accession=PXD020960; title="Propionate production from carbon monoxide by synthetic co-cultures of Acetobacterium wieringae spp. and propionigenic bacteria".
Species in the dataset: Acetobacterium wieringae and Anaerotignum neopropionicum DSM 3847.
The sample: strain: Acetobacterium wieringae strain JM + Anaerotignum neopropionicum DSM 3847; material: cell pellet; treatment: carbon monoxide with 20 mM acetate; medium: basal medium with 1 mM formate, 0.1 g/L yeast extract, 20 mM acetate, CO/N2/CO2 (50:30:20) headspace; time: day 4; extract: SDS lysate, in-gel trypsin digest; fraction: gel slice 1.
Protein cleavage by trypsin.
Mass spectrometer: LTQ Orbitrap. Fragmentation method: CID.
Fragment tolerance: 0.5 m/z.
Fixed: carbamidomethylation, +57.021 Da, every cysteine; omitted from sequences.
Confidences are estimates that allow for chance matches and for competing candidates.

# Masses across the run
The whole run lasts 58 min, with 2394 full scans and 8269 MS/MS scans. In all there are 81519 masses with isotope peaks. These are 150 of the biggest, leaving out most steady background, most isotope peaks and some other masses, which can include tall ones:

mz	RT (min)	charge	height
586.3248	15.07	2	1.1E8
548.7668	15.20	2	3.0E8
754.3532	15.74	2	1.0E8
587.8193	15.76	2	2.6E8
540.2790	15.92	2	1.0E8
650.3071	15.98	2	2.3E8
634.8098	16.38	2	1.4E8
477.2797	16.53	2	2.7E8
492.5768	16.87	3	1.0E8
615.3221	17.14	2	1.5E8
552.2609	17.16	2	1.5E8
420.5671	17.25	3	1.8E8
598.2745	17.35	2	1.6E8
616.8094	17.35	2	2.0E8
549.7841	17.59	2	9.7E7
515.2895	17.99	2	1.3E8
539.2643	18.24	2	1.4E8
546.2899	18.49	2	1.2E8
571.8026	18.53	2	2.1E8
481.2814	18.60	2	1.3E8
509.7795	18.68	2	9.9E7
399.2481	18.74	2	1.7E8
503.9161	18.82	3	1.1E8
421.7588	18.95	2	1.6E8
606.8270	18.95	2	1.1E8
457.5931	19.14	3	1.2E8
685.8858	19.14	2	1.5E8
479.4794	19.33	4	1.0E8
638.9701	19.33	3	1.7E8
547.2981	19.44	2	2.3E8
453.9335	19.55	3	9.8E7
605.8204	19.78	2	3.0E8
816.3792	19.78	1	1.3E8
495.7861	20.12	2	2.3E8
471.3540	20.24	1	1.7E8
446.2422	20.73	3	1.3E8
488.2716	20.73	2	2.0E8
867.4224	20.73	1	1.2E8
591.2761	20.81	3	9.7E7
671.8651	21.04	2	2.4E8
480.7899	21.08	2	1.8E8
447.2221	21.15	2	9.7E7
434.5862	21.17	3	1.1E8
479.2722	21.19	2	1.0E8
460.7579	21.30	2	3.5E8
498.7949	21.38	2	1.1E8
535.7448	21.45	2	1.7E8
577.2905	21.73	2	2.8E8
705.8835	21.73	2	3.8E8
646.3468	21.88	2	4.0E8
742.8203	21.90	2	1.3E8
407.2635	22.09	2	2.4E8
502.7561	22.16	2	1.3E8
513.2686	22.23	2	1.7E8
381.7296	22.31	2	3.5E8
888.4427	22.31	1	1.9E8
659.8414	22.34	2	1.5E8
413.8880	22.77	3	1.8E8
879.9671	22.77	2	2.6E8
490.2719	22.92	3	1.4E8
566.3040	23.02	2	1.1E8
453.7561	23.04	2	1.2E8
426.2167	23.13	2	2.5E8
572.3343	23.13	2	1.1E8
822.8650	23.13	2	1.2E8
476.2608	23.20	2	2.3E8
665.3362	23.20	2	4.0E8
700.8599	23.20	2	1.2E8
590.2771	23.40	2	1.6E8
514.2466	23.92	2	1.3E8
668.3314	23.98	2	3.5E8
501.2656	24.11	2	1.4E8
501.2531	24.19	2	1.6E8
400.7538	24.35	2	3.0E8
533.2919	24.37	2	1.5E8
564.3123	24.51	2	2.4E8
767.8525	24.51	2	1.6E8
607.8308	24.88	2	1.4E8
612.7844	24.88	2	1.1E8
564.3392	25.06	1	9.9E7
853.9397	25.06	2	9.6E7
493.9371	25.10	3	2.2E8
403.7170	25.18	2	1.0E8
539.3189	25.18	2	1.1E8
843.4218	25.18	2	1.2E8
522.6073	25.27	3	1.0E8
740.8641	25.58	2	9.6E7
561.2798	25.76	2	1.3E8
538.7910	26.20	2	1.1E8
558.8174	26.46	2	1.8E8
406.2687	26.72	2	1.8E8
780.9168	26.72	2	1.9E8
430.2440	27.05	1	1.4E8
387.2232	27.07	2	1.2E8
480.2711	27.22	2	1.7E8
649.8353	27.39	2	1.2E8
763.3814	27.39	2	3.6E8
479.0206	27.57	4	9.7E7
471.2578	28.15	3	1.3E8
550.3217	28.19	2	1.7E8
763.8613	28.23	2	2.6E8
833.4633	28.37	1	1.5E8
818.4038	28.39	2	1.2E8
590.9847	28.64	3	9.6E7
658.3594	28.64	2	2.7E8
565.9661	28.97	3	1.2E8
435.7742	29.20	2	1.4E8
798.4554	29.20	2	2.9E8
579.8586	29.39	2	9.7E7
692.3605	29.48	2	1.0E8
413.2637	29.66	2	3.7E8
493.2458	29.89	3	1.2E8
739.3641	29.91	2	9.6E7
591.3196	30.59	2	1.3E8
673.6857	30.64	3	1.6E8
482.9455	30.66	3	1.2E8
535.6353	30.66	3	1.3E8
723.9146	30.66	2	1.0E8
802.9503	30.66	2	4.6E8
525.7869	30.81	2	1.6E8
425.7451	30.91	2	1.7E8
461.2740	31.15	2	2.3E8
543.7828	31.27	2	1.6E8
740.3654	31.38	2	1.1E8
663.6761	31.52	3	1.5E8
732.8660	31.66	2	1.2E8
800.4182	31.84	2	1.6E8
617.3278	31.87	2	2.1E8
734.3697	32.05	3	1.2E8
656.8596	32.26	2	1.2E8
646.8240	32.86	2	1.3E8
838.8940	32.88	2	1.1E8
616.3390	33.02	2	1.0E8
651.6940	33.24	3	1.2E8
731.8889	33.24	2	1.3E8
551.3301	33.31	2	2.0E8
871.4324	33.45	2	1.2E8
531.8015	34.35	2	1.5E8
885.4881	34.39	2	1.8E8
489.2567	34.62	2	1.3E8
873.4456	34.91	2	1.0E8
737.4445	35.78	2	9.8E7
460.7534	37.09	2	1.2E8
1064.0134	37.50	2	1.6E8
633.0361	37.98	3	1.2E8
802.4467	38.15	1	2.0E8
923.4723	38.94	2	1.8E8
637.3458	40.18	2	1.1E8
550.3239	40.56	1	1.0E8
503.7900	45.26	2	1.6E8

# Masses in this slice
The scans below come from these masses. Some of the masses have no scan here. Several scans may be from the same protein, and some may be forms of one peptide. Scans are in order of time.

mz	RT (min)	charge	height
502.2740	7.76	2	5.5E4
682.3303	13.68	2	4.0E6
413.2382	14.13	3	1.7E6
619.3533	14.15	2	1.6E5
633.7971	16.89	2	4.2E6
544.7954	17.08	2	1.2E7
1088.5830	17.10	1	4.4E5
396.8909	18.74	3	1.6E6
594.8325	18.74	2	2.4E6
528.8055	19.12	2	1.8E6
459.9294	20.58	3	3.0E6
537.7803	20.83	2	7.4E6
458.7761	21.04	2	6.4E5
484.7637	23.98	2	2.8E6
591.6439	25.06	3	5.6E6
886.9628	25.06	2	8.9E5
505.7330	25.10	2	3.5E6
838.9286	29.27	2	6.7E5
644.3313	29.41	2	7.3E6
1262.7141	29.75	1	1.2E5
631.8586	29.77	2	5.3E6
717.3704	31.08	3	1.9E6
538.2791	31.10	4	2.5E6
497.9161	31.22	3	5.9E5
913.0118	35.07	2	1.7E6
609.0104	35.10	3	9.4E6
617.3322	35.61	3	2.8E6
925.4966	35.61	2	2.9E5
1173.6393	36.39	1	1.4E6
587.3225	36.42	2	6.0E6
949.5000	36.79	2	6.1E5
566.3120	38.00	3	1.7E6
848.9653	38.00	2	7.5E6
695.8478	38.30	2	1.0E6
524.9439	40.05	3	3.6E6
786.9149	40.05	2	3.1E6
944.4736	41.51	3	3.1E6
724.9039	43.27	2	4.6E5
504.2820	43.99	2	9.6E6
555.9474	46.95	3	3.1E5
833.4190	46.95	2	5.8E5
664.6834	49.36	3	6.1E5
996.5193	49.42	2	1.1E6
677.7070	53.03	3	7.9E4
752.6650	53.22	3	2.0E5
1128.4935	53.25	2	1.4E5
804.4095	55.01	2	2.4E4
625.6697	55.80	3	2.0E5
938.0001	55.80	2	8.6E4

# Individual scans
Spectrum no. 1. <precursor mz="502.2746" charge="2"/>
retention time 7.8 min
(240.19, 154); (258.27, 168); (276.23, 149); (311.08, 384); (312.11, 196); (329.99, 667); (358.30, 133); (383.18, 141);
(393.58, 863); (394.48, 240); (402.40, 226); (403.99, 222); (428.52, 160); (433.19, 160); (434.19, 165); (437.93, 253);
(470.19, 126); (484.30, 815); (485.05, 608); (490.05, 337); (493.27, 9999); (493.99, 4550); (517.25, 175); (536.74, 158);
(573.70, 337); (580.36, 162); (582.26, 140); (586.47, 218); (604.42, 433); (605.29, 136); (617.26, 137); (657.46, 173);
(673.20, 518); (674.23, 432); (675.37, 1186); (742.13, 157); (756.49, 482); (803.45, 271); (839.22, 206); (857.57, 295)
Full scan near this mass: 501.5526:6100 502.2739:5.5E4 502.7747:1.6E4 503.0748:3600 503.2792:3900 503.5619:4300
Sequences that fit:
#1 EAQASLKEK, probability 99%
Ions assigned:
y5: 604.42
y6: 675.37
y7: 803.45
y7^2+: 402.40
y8^2+: 437.93
y5-18: 586.47
b3-18: 311.08
y7-18^2+ or y7-17^2+: 393.58
parent-18^2+: 493.27
y5 iso1: 605.29

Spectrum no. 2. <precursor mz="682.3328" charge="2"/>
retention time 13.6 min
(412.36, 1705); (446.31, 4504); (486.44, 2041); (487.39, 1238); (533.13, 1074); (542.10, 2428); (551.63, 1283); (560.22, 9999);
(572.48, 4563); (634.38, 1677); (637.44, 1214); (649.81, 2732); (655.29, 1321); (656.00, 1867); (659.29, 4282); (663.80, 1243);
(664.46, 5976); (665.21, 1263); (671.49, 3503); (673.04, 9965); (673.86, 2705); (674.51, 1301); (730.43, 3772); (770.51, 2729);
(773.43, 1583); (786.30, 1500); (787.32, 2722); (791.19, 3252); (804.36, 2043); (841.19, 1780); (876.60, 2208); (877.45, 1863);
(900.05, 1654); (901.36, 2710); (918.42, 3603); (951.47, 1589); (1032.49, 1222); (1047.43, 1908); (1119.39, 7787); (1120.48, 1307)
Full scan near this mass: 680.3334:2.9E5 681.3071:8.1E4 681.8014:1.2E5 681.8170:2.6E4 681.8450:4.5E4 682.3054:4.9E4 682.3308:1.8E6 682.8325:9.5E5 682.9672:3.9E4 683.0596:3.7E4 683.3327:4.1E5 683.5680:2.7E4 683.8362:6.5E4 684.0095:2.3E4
Sequences that fit:
#1 MISNSTAVNPDSK, probability 99%
Ions assigned:
y5: 560.22
y6: 659.29
y7: 730.43
y9: 918.42
y10: 1032.49
y11: 1119.39
b5: 533.13
b6: 634.38
b8: 804.36
b8-18: 786.30
b8-17: 787.32
y4 or b4: 446.31
b9-17 or y9-17: 901.36
parent-18^2+: 673.04
y11 iso1: 1120.48

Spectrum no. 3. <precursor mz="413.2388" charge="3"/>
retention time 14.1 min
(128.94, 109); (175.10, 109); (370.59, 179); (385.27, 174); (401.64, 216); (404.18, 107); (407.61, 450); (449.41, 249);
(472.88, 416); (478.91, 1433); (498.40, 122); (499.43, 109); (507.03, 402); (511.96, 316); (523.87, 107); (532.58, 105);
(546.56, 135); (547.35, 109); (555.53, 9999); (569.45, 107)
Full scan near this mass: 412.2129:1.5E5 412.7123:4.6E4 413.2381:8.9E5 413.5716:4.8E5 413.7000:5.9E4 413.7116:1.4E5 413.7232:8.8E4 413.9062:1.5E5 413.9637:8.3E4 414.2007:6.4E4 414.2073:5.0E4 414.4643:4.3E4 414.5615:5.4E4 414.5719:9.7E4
Sequences that fit:
#1 KPDRLENPIR, probability 99%
Ions assigned:
y7^2+: 449.41
y8^2+: 507.03
y9^2+: 555.53
parent-18^3+: 407.61

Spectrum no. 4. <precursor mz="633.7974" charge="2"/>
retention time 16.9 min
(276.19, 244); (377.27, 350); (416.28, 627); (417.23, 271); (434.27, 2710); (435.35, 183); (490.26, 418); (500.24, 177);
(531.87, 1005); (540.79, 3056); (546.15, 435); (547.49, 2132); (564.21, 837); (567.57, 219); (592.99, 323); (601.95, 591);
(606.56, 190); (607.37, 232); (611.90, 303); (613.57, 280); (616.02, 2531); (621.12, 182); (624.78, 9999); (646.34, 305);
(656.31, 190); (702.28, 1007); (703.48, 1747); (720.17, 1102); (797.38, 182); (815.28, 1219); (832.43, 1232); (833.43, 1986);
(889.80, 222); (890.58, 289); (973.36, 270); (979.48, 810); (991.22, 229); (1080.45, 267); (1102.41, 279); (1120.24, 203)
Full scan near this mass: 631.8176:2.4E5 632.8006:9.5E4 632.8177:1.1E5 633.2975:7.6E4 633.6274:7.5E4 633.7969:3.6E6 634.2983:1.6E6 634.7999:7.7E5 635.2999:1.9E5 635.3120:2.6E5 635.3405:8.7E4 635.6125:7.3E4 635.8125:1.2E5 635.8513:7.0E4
Sequences that fit:
#1 DATM[+15.9949]EGVLGTEK, probability 99%
Ions assigned:
y2: 276.19
y3: 377.27
y4: 434.27
y5: 547.49
y6: 646.34
y7: 703.48
y8: 832.43
y9: 979.48
y9^2+: 490.26
y10: 1080.45
y10^2+: 540.79
b5: 564.21
b8: 833.43
b9: 890.58
y4-18: 416.28
y10-18^2+: 531.87
b5-18: 546.15
b7-18: 702.28
b10-18: 973.36
b11-18: 1102.41
parent-18^2+: 624.78

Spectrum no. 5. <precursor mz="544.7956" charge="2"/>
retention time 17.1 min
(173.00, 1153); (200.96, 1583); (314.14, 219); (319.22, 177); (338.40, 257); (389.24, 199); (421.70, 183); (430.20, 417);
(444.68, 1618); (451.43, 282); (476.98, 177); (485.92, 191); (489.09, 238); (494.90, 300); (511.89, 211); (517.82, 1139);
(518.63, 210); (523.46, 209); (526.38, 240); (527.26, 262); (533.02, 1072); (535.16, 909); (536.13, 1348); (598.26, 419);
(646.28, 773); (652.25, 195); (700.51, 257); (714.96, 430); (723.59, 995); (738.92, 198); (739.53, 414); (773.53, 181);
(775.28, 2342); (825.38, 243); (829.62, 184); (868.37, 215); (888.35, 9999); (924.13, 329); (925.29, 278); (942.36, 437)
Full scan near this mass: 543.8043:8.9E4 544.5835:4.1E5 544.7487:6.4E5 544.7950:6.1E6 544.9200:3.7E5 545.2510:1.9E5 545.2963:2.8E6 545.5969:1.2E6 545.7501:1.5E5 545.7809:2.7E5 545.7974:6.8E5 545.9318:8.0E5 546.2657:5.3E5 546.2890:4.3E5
Sequences that fit:
#1 TVIEQEEIK, probability 99%
Ions assigned:
y5: 646.28
y6: 775.28
y7: 888.35
y7^2+: 444.68
b2: 200.96
b3: 314.14
b8: 942.36
a2: 173.00

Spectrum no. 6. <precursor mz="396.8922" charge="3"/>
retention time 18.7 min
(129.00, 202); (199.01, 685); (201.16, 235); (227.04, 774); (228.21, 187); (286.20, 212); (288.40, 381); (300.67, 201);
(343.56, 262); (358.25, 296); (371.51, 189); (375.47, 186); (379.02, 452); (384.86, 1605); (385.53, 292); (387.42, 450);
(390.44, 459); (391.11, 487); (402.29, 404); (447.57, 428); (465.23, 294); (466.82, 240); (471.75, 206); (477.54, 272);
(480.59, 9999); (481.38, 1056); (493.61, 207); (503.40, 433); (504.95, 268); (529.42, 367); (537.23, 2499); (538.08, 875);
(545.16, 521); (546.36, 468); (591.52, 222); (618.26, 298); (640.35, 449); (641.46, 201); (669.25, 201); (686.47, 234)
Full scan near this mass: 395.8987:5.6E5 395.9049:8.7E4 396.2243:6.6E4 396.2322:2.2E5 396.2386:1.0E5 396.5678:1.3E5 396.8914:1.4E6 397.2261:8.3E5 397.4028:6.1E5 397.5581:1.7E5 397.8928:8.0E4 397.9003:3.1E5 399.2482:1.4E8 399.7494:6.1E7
Sequences that fit:
#1 LKLTDDTNIR, probability 99%
Ions assigned:
y2: 288.40
y3: 402.29
y4: 503.40
y5: 618.26
b5^2+: 286.20
b6: 686.47

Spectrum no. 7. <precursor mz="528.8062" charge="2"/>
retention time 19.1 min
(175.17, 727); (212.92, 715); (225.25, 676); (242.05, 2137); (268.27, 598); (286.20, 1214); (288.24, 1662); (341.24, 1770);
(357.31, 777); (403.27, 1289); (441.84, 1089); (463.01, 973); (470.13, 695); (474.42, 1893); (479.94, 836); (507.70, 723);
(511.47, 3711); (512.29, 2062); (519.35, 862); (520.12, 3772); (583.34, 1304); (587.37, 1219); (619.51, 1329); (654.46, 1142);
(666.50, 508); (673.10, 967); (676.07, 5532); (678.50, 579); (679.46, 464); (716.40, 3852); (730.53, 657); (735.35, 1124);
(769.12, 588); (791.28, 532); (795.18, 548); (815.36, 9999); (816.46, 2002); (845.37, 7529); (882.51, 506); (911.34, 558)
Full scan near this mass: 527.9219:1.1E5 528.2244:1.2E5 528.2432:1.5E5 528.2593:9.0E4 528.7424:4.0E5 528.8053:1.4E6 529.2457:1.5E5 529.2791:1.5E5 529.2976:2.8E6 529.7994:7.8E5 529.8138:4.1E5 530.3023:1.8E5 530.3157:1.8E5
Sequences that fit:
#1 LQVELAQQK, probability 99%
Ions assigned:
y3: 403.27
y4: 474.42
y5: 587.37
y6: 716.40
y7: 815.36
b2: 242.05
b3: 341.24
b4: 470.13
b5: 583.34
b6: 654.46
b2-17: 225.25
a8: 882.51
parent-18^2+: 520.12
y7 iso1: 816.46

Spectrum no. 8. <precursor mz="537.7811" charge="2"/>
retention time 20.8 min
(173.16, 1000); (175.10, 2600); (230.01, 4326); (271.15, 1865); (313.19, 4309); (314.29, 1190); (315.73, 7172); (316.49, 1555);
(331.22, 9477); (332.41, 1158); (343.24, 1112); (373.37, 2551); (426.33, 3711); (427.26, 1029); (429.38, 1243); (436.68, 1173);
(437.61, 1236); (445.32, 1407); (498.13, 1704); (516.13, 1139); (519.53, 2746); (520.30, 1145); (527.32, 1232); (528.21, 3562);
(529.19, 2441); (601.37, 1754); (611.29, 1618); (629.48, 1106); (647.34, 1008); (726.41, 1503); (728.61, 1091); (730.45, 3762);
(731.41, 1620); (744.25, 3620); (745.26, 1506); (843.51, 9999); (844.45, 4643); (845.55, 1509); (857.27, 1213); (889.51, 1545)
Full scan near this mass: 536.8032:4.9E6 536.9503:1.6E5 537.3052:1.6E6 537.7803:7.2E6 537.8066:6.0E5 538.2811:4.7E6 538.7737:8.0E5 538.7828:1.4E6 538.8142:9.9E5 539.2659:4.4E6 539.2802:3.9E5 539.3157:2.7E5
Sequences that fit:
#1 SLEDALDRR, probability 99%
Ions assigned:
y1: 175.10
y2: 331.22
y5^2+: 315.73
y6^2+: 373.37
b4: 445.32
b5: 516.13
b6: 629.48
b7: 744.25
y2-18: 313.19
b5-18: 498.13
b6-18: 611.29
b7-18: 726.41
a2: 173.16

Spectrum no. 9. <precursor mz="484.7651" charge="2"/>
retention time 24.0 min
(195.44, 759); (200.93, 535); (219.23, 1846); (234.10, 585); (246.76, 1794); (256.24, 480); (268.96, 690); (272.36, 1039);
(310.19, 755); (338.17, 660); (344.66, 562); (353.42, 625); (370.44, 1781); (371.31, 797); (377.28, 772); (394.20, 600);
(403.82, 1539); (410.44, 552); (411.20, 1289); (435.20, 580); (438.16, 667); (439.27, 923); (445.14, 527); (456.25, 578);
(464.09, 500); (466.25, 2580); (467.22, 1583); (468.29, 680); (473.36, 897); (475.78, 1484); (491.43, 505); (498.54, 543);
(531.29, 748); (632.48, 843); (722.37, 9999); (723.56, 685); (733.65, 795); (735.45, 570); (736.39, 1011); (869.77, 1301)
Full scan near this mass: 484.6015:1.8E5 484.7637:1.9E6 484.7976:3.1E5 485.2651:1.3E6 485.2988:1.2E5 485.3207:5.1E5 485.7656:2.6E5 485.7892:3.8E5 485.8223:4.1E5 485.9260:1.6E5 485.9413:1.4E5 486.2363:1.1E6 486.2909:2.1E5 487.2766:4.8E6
Sequences that fit:
#1 VFGNIGAYK, probability 55%
Ions assigned:
y2: 310.19
y4: 438.16
y7: 722.37
y8^2+: 435.20
b5: 531.29
a2: 219.23
parent-18^2+: 475.78
y7 iso1: 723.56

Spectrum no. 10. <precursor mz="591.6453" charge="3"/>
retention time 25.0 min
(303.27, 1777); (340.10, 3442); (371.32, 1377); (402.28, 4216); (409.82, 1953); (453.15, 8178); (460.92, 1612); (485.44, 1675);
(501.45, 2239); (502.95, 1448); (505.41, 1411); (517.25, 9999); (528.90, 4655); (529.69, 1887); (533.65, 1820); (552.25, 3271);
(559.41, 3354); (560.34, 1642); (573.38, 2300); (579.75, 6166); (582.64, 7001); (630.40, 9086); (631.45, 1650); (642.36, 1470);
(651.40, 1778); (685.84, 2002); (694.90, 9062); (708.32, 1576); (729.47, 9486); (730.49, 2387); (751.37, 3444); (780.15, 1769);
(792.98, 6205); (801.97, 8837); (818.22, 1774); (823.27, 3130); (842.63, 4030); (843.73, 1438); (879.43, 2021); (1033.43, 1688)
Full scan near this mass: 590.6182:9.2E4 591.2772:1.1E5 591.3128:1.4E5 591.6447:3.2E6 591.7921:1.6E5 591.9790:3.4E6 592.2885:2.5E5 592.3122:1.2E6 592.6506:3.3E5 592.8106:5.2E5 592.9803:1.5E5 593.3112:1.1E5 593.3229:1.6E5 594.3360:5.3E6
Sequences that fit:
#1 GITISTAHVEYETPVR, probability 90%
Ions assigned:
y3: 371.32
y12^2+: 694.90
y13^2+: 751.37
y13^3+: 501.45
y14^2+: 801.97
b6: 573.38
b10^2+: 505.41
y12-18^2+: 685.84
b12-18^2+ or y11-18^2+: 642.36
y11^2+ or b12^2+: 651.40

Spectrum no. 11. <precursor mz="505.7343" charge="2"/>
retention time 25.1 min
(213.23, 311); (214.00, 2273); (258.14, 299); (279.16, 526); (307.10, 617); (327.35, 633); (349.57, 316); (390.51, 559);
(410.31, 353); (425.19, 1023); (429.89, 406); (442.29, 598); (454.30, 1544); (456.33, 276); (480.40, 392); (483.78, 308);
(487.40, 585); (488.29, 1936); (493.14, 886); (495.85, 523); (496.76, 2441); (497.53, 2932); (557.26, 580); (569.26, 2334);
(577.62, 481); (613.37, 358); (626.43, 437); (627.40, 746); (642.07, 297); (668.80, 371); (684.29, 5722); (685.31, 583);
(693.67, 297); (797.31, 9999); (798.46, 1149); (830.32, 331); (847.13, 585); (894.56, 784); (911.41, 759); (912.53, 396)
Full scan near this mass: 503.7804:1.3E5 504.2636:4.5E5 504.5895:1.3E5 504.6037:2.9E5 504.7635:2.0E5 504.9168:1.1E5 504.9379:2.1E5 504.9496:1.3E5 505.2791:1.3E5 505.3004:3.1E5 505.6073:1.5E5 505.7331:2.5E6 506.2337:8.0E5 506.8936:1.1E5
Sequences that fit:
#1 VNLDDFCK, probability 99%
Ions assigned:
y2: 307.10
y3: 454.30
y4: 569.26
y5: 684.29
y6: 797.31
y7: 911.41
y7^2+: 456.33
b2: 214.00
b3: 327.35
b4: 442.29
b5: 557.26
b4-17: 425.19
parent-18^2+: 496.76
parent-17^2+: 497.53
y5 iso1: 685.31
y6 iso1: 798.46
y7 iso1: 912.53

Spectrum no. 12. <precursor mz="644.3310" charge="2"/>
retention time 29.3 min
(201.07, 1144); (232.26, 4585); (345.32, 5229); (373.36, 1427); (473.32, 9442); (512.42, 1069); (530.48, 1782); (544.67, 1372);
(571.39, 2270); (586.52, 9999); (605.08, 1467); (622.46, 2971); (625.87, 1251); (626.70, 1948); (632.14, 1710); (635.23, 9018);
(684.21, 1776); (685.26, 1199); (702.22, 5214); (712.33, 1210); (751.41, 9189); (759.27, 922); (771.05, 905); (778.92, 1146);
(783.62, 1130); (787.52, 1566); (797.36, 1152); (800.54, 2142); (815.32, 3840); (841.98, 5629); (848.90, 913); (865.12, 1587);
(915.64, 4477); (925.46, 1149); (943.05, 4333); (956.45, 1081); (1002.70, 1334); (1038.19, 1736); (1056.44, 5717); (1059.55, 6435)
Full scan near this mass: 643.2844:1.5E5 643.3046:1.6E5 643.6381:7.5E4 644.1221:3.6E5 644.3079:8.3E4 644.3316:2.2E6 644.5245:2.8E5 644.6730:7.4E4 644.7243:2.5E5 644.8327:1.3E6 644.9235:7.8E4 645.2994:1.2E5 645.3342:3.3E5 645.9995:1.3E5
Sequences that fit:
#1 DLGSDDVIQIGR, probability 99%
Ions assigned:
y2: 232.26
y3: 345.32
y4: 473.32
y5: 586.52
y7: 800.54
y8: 915.64
y9: 1002.70
y10: 1059.55
y10^2+: 530.48
b4: 373.36
b7: 702.22
b8: 815.32
b10: 1056.44
b7-18: 684.21
b8-18: 797.36
b9-18: 925.46
a2: 201.07
parent-18^2+: 635.23

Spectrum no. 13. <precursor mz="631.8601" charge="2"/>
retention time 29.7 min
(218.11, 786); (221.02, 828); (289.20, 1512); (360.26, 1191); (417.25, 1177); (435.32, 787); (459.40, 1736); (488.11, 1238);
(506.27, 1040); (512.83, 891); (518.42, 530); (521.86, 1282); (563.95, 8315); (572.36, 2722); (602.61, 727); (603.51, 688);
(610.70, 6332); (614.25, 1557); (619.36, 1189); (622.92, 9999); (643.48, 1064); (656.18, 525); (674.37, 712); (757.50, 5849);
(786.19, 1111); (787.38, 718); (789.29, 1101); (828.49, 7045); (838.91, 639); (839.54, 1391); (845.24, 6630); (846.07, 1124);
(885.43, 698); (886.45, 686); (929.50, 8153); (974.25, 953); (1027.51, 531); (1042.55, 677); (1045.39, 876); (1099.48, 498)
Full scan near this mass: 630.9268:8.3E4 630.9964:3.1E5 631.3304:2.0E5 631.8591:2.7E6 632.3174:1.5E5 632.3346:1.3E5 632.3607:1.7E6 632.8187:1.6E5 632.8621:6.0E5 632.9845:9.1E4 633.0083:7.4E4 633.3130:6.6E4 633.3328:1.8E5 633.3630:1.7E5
Sequences that fit:
#1 YGLTANAIVAAAK, probability 99%
Ions assigned:
y2: 218.11
y3: 289.20
y4: 360.26
y5: 459.40
y6: 572.36
y7: 643.48
y8: 757.50
y9: 828.49
y10: 929.50
y11: 1042.55
y11^2+: 521.86
b2: 221.02
b4: 435.32
b5: 506.27
y11-18^2+: 512.83
b4-18: 417.25
b5-18: 488.11
b7-17: 674.37
b9-18: 885.43
b11-18: 1027.51
parent-18^2+: 622.92

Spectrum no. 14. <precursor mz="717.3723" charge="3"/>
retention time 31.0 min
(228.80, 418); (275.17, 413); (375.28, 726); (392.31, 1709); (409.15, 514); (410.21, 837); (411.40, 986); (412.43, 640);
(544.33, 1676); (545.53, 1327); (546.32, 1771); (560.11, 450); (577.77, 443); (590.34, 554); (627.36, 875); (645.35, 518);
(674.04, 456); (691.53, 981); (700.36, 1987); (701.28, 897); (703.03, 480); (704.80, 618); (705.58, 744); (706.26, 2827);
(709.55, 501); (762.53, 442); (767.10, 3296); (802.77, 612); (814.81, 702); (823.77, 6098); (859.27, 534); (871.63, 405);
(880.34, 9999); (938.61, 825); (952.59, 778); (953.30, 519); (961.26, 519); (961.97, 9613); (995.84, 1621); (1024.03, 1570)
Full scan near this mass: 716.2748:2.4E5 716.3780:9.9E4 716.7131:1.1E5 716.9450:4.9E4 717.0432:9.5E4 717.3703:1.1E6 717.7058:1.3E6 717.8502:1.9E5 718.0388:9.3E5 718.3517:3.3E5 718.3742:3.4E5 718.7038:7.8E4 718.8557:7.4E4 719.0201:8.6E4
Sequences that fit:
#1 NNYLIDEGIKIDGDSLDKK, probability 99%
Ions assigned:
y2: 275.17
y5: 590.34
y6: 705.58
y7: 762.53
y10^2+: 560.11
y11^3+: 411.40
y13^2+: 709.55
y14^2+: 767.10
y15^2+: 823.77
y16^2+: 880.34
y17^2+: 961.97
b3: 392.31
b17^2+: 938.61
y13-18^2+: 700.36
y17-18^2+: 952.59

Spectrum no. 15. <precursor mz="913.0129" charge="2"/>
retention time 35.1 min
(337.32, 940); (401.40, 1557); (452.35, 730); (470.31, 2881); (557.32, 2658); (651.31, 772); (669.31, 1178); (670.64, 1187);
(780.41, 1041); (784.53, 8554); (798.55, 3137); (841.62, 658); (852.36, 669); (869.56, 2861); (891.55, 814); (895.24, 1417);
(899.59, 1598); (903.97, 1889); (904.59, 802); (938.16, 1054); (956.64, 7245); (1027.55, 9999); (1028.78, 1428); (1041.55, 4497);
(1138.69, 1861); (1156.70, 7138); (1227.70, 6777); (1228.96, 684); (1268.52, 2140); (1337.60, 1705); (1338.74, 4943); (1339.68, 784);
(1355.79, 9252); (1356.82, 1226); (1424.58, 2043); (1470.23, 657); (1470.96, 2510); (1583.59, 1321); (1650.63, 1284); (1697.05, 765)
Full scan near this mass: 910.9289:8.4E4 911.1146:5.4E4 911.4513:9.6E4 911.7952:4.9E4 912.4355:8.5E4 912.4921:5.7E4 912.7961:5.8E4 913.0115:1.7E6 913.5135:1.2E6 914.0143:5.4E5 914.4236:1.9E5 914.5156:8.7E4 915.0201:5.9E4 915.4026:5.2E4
Sequences that fit:
#1 KLLDQAEAGDNIGVLLR, probability 99%
Ions assigned:
y3: 401.40
y5: 557.32
y6: 670.64
y7: 784.53
y8: 899.59
y9: 956.64
y10: 1027.55
y11: 1156.70
y12: 1227.70
y13: 1355.79
y14: 1470.96
y15: 1583.59
y16: 1697.05
b4: 470.31
b6: 669.31
b7: 798.55
b8: 869.56
b10: 1041.55
b12: 1268.52
b14: 1424.58
y13-18: 1337.60
y13-17: 1338.74
b3-18: 337.32
b4-18: 452.35
b6-18: 651.31
b7-18: 780.41
b8-17: 852.36
a8: 841.62
y11-18 or b11-17: 1138.69
parent-18^2+: 903.97
y13-17 iso1: 1339.68
y13 iso1: 1356.82

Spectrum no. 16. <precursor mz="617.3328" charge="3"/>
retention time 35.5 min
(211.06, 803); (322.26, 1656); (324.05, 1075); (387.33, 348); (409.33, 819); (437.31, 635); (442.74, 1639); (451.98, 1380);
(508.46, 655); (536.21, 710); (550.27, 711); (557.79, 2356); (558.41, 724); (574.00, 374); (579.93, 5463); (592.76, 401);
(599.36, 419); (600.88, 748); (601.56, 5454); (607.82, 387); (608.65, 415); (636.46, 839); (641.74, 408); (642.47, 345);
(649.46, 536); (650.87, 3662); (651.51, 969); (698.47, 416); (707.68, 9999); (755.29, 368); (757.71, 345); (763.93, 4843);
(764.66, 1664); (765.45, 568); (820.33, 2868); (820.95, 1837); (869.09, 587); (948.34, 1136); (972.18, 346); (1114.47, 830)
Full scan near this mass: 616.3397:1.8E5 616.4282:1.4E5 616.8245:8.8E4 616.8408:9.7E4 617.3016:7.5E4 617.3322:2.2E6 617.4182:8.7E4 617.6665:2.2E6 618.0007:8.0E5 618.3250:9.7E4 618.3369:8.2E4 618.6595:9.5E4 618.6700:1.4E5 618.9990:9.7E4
Sequences that fit:
#1 IPLILVSPDEHQGEFR, probability 99%
Ions assigned:
y2: 322.26
y5: 636.46
y6^2+: 387.33
y7^2+: 451.98
y9: 1114.47
y9^2+: 557.79
y10^2+: 601.56
y11^2+: 650.87
y12^2+: 707.68
y13^2+: 763.93
y14^2+: 820.33
y15^2+: 869.09
y15^3+: 579.93
b2: 211.06
b3: 324.05
b4: 437.31
b5: 550.27
b6: 649.46
b9: 948.34
b11^2+: 607.82
y11-18^2+: 641.74
y12-18^2+: 698.47
a4: 409.33

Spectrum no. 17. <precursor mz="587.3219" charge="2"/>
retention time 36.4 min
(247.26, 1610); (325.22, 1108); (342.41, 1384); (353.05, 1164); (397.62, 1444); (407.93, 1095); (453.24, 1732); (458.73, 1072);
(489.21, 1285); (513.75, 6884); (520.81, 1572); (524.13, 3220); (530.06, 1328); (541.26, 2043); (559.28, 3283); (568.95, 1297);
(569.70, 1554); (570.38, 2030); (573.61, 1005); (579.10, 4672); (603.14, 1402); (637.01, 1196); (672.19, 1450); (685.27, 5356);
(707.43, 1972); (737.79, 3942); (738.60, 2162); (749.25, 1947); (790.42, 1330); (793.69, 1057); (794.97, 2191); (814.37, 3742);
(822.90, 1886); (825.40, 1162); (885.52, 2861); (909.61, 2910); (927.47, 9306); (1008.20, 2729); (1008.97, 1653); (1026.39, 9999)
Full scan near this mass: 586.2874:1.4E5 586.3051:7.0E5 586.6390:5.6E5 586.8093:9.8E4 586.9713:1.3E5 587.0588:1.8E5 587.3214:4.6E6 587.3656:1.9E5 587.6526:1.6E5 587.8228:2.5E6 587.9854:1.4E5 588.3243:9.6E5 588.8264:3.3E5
Sequences that fit:
#1 TVGAGSVIEIVE, probability 90%
Ions assigned:
y2: 247.26
y4: 489.21
b8: 685.27
b9: 814.37
b10: 927.47
b11: 1026.39
parent-17^2+: 579.10

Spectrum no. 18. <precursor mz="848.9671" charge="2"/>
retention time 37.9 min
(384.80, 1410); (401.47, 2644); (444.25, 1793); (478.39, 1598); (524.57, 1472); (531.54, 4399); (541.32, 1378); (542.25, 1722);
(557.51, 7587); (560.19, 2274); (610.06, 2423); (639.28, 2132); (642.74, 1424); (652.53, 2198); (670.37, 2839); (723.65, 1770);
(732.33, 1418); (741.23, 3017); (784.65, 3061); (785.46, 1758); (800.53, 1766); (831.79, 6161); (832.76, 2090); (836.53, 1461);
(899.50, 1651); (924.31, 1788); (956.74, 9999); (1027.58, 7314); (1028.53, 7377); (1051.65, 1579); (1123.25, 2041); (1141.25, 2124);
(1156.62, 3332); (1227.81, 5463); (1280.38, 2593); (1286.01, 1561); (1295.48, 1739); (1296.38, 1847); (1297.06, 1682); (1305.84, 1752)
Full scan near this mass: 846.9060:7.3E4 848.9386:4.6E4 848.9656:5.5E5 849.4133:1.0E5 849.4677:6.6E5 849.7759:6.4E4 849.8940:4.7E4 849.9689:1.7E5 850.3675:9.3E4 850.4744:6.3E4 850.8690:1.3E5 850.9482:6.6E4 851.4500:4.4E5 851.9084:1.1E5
Relative to scan 15, this peptide measures about 128.09 Da lighter. Recurring here: scan 15's y3, y5, y7, y8, y9, y11 and y12. Moved by the same mass: that scan's b6 to 541.32 (b5 here), b7 to 670.37 (b6 here), b8 to 741.23 (b7 here).
Sequences that fit:
#1 LLDQAEAGDNIGVLLR, probability 99%
Ions assigned:
y3: 401.47
y5: 557.51
y7: 784.65
y8: 899.50
y9: 956.74
y11: 1156.62
y12: 1227.81
b5: 541.32
b6: 670.37
b7: 741.23
y6-18 or b6-18: 652.53
y10 or b10: 1027.58
y7 iso1: 785.46

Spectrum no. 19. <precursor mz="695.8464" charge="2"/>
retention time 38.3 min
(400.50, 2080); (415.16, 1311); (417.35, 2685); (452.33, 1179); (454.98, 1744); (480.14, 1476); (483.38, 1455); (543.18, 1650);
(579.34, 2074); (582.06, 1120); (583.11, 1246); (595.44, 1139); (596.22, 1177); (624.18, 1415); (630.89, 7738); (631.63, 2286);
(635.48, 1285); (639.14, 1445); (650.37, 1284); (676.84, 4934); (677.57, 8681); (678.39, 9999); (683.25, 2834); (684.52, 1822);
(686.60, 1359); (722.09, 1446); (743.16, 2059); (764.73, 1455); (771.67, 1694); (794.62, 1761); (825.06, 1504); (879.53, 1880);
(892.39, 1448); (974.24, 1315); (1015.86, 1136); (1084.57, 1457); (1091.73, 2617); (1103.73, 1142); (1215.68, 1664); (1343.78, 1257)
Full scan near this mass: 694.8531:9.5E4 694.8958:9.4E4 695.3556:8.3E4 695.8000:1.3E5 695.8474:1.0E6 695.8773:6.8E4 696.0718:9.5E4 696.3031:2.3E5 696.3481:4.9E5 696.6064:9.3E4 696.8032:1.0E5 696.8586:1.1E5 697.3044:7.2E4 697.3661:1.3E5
Sequences that fit:
#1 GIELVDSMEELR, probability 98%
Ions assigned:
y3: 417.35
y5: 677.57
y6: 764.73
y7: 879.53
y9: 1091.73
b10: 1103.73

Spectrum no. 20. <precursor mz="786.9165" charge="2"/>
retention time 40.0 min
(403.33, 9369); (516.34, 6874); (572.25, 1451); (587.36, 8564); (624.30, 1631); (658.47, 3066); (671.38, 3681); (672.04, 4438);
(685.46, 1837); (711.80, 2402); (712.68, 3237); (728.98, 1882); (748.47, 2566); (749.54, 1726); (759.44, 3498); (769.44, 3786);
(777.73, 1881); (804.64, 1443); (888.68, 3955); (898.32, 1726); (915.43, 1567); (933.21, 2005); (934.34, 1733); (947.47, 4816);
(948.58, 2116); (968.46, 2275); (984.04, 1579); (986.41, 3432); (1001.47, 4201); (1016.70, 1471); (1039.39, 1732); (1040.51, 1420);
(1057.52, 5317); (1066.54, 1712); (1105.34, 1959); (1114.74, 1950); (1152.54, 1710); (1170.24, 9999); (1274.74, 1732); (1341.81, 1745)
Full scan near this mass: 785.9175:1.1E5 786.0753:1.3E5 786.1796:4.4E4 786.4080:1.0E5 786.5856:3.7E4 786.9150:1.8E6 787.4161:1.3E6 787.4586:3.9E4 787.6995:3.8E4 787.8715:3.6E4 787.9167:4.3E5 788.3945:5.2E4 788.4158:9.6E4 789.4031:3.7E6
Sequences that fit:
#1 NLACIIETAAINNR, probability 99%
Ions assigned:
y3: 403.33
y4: 516.34
y5: 587.36
y6: 658.47
y7: 759.44
y8: 888.68
y9: 1001.47
y10: 1114.74
y11: 1274.74
b5: 572.25
b6: 685.46
b8: 915.43
b9: 986.41
b10: 1057.52
b9-18: 968.46
b11-18: 1152.54
parent-18^2+: 777.73

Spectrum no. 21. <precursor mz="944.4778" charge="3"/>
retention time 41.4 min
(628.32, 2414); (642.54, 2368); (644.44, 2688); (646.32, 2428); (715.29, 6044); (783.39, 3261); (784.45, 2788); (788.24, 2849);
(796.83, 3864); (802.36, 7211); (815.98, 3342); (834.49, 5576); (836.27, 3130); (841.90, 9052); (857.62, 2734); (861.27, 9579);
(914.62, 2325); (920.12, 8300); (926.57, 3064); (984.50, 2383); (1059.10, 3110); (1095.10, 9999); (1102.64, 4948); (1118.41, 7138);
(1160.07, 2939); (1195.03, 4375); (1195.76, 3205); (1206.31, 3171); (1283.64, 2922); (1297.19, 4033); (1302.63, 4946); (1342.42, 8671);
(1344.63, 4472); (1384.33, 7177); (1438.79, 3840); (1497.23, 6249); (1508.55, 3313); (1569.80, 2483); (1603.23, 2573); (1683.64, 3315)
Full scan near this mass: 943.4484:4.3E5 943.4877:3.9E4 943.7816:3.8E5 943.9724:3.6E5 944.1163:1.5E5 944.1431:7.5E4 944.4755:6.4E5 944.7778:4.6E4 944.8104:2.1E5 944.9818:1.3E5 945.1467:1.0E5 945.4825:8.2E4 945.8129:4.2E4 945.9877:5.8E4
Sequences that fit: unknown

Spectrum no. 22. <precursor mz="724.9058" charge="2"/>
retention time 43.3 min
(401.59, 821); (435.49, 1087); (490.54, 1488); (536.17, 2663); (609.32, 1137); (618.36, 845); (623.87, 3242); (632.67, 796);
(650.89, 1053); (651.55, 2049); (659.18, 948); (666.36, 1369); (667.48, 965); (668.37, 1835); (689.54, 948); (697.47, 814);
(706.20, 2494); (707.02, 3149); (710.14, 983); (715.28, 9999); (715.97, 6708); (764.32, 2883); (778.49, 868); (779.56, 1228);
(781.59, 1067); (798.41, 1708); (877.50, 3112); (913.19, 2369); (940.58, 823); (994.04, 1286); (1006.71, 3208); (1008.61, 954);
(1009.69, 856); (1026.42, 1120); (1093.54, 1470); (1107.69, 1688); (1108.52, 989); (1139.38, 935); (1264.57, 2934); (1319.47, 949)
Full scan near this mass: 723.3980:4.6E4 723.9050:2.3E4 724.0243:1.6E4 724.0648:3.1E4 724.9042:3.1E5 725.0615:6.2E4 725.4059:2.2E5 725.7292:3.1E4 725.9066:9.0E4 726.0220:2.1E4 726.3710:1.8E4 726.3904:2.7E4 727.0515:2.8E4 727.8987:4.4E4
Sequences that fit:
#1 ALGNSEIIDILYK, probability 99%
Ions assigned:
y4: 536.17
y6: 764.32
y7: 877.50
y8: 1006.71
y9: 1093.54
y11: 1264.57
y11^2+: 632.67
y12^2+: 689.54
b8: 798.41
b9: 913.19
b10: 1026.42
b11: 1139.38
y11-18^2+: 623.87
b7-17: 668.37
parent-18^2+: 715.97

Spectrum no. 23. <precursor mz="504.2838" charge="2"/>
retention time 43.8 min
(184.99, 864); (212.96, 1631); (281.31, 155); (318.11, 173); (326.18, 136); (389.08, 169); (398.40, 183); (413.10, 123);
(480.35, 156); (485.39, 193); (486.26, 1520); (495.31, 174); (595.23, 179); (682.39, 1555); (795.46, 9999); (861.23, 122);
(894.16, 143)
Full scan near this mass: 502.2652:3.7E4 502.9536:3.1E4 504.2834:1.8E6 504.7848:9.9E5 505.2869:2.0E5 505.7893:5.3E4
Sequences that fit:
#1 LVISDWFK, probability 99%
Ions assigned:
y5: 682.39
y6: 795.46
b2: 212.96
a2: 184.99

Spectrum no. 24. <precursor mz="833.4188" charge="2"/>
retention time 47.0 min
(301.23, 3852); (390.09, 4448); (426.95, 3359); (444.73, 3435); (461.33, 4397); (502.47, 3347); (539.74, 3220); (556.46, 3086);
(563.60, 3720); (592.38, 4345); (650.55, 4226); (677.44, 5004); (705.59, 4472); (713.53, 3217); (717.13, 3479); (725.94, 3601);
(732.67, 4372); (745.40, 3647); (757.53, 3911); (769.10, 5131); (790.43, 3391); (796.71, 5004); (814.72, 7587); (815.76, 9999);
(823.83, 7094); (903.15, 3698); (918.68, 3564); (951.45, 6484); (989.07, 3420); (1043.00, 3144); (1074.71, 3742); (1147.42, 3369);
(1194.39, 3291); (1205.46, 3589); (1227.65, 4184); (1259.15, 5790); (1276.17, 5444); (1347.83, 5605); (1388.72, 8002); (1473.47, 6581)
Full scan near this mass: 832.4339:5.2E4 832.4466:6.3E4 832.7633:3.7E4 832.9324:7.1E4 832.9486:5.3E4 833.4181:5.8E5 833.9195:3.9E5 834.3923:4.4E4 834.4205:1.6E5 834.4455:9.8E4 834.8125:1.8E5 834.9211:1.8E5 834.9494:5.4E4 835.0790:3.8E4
Sequences that fit:
#1 LVDVFSAMENVAAGSR, probability 90%
Ions assigned:
y4: 390.09
y5: 461.33
b7: 732.67
b11: 1205.46
b13: 1347.83
b5-18: 556.46

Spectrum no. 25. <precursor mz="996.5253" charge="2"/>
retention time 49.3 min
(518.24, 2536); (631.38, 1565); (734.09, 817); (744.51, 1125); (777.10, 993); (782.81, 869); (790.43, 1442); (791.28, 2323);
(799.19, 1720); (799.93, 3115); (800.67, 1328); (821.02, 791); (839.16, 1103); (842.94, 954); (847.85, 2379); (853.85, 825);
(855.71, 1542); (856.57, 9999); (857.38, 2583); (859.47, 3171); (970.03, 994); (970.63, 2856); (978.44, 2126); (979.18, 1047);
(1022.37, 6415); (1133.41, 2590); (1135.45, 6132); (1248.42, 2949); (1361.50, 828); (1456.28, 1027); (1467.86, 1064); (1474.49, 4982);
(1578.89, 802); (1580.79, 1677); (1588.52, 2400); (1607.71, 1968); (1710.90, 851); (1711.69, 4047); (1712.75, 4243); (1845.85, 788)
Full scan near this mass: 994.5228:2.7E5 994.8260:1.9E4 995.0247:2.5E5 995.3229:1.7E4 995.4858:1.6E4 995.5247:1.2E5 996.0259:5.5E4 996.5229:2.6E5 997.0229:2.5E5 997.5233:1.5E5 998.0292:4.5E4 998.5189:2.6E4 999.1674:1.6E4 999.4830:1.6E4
Sequences that fit:
#1 GLDVGSSQIIYDLLNEQK, probability 99%
Ions assigned:
y4: 518.24
y5: 631.38
y6: 744.51
y7: 859.47
y8: 1022.37
y9: 1135.45
y14: 1607.71
y15^2+: 853.85
b10: 970.63
b11: 1133.41
b13: 1361.50
b14: 1474.49
b15: 1588.52
b17: 1845.85
b9-18: 839.16
b12 or y10: 1248.42

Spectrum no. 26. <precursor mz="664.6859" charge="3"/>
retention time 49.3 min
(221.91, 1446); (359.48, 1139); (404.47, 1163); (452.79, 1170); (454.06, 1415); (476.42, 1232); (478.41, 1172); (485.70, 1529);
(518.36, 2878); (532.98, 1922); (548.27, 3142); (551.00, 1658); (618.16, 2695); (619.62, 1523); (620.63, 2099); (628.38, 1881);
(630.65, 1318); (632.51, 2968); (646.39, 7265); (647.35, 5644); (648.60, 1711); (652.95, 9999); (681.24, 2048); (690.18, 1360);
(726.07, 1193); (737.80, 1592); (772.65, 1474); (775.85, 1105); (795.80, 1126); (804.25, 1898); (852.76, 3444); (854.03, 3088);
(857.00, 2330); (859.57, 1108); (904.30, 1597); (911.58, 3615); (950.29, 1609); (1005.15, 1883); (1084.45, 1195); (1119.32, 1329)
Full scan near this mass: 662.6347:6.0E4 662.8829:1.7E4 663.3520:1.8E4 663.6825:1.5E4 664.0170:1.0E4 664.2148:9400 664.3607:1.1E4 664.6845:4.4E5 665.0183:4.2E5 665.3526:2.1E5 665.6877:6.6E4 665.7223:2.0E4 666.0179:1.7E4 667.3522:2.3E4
Sequences that fit:
#1 GLDVGSSQIIYDLLNEQK, probability 90%
Ions assigned:
y4: 518.36
y13^2+: 775.85
y14^2+: 804.25
y15^2+: 854.03
y16^2+: 911.58
b10^2+: 485.70
b13^2+: 681.24
b14^2+: 737.80
y7 or b16^2+: 859.57

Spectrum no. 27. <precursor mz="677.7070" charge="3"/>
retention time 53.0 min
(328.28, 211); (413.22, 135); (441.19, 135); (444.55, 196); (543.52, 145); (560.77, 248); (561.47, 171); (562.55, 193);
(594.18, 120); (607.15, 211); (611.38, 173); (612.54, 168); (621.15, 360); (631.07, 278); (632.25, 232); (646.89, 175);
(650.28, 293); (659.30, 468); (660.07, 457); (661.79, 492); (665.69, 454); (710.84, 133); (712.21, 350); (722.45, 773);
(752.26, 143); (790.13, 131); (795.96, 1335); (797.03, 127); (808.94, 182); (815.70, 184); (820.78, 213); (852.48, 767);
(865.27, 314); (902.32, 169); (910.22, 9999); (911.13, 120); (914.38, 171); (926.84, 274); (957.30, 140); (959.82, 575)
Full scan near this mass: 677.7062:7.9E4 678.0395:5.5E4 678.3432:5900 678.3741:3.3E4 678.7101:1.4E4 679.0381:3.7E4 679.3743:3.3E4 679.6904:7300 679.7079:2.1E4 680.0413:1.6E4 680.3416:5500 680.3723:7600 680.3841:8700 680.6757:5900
Sequences that fit:
#1 IVDLFNEIEAYIPNPKR, probability 99%
Ions assigned:
y11^2+: 665.69
y12^2+: 722.45
y13^2+: 795.96
y14^2+: 852.48
y15^2+: 910.22
y15^3+: 607.15
y16^2+: 959.82
b3: 328.28

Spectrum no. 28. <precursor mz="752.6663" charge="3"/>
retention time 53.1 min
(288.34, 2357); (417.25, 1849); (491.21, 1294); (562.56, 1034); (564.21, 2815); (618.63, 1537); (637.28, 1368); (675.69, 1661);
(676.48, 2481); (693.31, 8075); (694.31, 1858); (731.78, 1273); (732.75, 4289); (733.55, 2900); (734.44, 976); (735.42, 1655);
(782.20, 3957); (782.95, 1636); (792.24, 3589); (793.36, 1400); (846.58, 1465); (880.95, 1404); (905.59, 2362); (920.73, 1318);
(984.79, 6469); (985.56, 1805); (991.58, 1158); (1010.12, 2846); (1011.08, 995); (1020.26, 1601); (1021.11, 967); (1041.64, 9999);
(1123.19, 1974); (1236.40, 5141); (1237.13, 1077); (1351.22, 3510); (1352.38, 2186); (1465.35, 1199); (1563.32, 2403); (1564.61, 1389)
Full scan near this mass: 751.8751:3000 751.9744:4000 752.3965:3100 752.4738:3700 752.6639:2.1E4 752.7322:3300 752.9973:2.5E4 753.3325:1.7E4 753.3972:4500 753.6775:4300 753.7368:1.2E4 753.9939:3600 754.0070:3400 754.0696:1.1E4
Sequences that fit:
#1 CDM[+15.9949]VDDEELLDLVEM[+15.9949]EIR, probability 99%
Ions assigned:
y2: 288.34
y3: 417.25
y4: 564.21
y5: 693.31
y6: 792.24
y7: 905.59
y8: 1020.26
b5: 637.28
b7: 880.95
b8: 1010.12
b9: 1123.19
b9^2+: 562.56
b10: 1236.40
b10^2+: 618.63
b11: 1351.22
b11^2+: 676.48
b12^2+: 732.75
b13: 1563.32
b13^2+: 782.20
b14^2+: 846.58
b15^2+: 920.73
b16^2+: 984.79
b17^2+: 1041.64
y5 iso1: 694.31
y6 iso1: 793.36
b8 iso1: 1011.08
y8 iso1: 1021.11
b11 iso1: 1352.38

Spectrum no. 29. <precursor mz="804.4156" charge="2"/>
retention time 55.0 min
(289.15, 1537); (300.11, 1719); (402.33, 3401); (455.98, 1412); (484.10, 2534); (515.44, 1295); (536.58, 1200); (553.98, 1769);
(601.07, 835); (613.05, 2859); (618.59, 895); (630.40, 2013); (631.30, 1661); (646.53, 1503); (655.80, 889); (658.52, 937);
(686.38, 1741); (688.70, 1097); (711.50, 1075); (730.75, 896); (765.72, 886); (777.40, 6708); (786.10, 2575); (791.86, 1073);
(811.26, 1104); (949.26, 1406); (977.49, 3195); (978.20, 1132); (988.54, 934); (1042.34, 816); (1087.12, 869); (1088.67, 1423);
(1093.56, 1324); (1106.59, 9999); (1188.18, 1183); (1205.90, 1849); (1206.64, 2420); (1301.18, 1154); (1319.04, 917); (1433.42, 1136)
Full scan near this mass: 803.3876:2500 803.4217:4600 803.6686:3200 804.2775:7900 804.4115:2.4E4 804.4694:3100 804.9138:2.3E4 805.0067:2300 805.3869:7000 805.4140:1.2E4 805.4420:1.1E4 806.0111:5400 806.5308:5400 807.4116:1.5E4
Sequences that fit:
#1 EGMAIESLFDIINR, probability 90%
Ions assigned:
y2: 289.15
y3: 402.33
y4: 515.44
y5: 630.40
y6: 777.40
y8: 977.49
y9: 1106.59
y9^2+: 553.98
y12^2+: 711.50
b6: 631.30
b10: 1093.56
b11: 1206.64
y9-18: 1088.67
b3-18: 300.11

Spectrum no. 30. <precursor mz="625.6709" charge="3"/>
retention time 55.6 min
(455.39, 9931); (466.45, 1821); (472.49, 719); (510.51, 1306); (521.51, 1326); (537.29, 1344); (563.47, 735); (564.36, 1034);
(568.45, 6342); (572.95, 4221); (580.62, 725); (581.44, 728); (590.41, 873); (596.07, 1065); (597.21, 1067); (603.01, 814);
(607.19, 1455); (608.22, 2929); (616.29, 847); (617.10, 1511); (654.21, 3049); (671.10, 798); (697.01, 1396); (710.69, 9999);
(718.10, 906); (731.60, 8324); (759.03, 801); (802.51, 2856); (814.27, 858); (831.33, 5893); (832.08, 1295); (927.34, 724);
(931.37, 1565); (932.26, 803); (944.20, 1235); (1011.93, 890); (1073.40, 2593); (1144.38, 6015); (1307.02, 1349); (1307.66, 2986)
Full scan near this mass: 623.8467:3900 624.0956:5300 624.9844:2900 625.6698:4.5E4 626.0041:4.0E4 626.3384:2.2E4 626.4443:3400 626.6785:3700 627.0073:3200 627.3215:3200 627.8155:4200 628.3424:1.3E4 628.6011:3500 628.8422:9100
Sequences that fit:
#1 IVDLFNEIEAYIPNPK, probability 99%
Ions assigned:
y4: 455.39
y5: 568.45
y6: 731.60
y7: 802.51
y8: 931.37
y8^2+: 466.45
y12^2+: 718.10
b7: 831.33
b8^2+: 472.49
b9: 1073.40
b9^2+: 537.29
b10: 1144.38
b10^2+: 572.95
b11: 1307.66
b11^2+: 654.21
b12^2+: 710.69
b7-17: 814.27
b8-17: 927.34
y8 iso1: 932.26

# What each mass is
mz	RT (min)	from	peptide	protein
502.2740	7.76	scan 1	EAQASLKEK	Uncharacterized protein (A0A5D0WKW6)
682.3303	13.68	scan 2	MISNSTAVNPDSK	Glycosyltransferase family 2 protein (A0A5D0WUT0)
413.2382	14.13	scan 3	KPDRLENPIR	Uncharacterized protein (A0A5D0WKW6)
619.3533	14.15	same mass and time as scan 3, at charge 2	KPDRLENPIR	Uncharacterized protein (A0A5D0WKW6)
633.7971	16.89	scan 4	DATM[+15.9949]EGVLGTEK	Uncharacterized protein (A0A5D0WKW6)
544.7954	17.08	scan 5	TVIEQEEIK	Glycosyltransferase family 2 protein (A0A5D0WUT0)
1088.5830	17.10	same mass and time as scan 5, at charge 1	TVIEQEEIK	Glycosyltransferase family 2 protein (A0A5D0WUT0)
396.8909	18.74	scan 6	LKLTDDTNIR	Glycosyltransferase family 2 protein (A0A5D0WUT0)
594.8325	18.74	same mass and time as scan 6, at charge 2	LKLTDDTNIR	Glycosyltransferase family 2 protein (A0A5D0WUT0)
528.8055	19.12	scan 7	LQVELAQQK	hflX
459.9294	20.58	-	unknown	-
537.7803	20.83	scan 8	SLEDALDRR	Glycosyltransferase family 2 protein (A0A5D0WUT0)
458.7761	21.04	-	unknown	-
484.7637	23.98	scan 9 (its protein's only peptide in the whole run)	VFGNIGAYK (uncertain)	tRNA-2-methylthio-N(6)-dimethylallyladenosine synthase (A0A1F2PED8), if the peptide is right (rests on one peptide)
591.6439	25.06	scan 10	GITISTAHVEYETPVR	tuf
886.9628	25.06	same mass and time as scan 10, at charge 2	GITISTAHVEYETPVR	tuf
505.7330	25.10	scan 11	VNLDDFCK	hprK
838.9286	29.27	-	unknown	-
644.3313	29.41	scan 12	DLGSDDVIQIGR	Uncharacterized protein (A0A5D0WKW6)
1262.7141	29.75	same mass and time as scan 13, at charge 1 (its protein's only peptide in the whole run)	YGLTANAIVAAAK	Transketolase family protein (A0ABY6HFL7) (rests on one peptide)
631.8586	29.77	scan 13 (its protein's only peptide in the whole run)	YGLTANAIVAAAK	Transketolase family protein (A0ABY6HFL7) (rests on one peptide)
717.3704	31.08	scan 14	NNYLIDEGIKIDGDSLDKK	Uncharacterized protein (A0A5D0WKW6)
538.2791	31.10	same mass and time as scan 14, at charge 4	NNYLIDEGIKIDGDSLDKK	Uncharacterized protein (A0A5D0WKW6)
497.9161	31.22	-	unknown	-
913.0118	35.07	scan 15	KLLDQAEAGDNIGVLLR	tuf
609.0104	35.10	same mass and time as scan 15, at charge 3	KLLDQAEAGDNIGVLLR	tuf
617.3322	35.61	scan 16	IPLILVSPDEHQGEFR	Uncharacterized protein (A0A5D0WKW6)
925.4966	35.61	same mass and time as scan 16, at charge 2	IPLILVSPDEHQGEFR	Uncharacterized protein (A0A5D0WKW6)
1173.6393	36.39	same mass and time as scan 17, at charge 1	TVGAGSVIEIVE	tuf
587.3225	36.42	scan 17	TVGAGSVIEIVE	tuf
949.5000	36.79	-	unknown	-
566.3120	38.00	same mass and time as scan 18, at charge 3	LLDQAEAGDNIGVLLR	tuf
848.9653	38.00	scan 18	LLDQAEAGDNIGVLLR	tuf
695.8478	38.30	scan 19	GIELVDSMEELR	hflX
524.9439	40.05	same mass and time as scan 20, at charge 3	NLACIIETAAINNR	hprK
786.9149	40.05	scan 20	NLACIIETAAINNR	hprK
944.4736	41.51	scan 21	unknown	-
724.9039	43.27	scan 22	ALGNSEIIDILYK	hisC
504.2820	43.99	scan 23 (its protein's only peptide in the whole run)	LVISDWFK	yjiY (rests on one peptide)
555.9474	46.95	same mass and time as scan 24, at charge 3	LVDVFSAMENVAAGSR	mglA
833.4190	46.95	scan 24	LVDVFSAMENVAAGSR	mglA
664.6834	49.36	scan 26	GLDVGSSQIIYDLLNEQK	mglA
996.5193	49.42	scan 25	GLDVGSSQIIYDLLNEQK	mglA
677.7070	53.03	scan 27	IVDLFNEIEAYIPNPKR	tuf
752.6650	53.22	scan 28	CDM[+15.9949]VDDEELLDLVEM[+15.9949]EIR	tuf
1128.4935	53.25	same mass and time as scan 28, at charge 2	CDM[+15.9949]VDDEELLDLVEM[+15.9949]EIR	tuf
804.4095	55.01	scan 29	EGMAIESLFDIINR	hflX
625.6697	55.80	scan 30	IVDLFNEIEAYIPNPK	tuf
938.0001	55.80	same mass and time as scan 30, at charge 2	IVDLFNEIEAYIPNPK	tuf

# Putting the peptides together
- Scans 1, 3, 4, 12, 14 and 16: 6 peptides of Uncharacterized protein (FXB42_13325, A0A5D0WKW6). These scans cover residues 32-41, 48-56, 157-168, 220-235, 240-258 and 290-301 of its 378 residues.
- Scans 2, 5, 6 and 8: 4 peptides of Glycosyltransferase family 2 protein (FXB42_03575, A0A5D0WUT0). These scans cover residues 7-15, 96-105, 391-403 and 413-421 of its 738 residues.
- Scans 7, 19 and 29: 3 peptides of GTPase HflX (hflX, A0A5D0WIK1). These scans cover residues 200-211, 302-310 and 528-541 of its 604 residues.
- Scans 10, 15, 17, 18, 27, 28 and 30: 7 peptides of Elongation factor Tu (tuf, A0A136WDQ3, Anaerotignum neopropionicum). These scans cover residues 61-76, 139-156, 191-207, 267-283 and 386-397 of its 397 residues.
- Scans 11 and 20: 2 peptides of HPr kinase/phosphorylase (hprK, A0A5D0WPD7). These scans cover residues 20-27 and 285-298 of its 339 residues.
- Scans 24, 25 and 26: 2 peptides of ABC transporter ATP-binding protein (mglA, A0A1F2PGP5). These scans cover residues 92-107 and 432-449 of its 512 residues.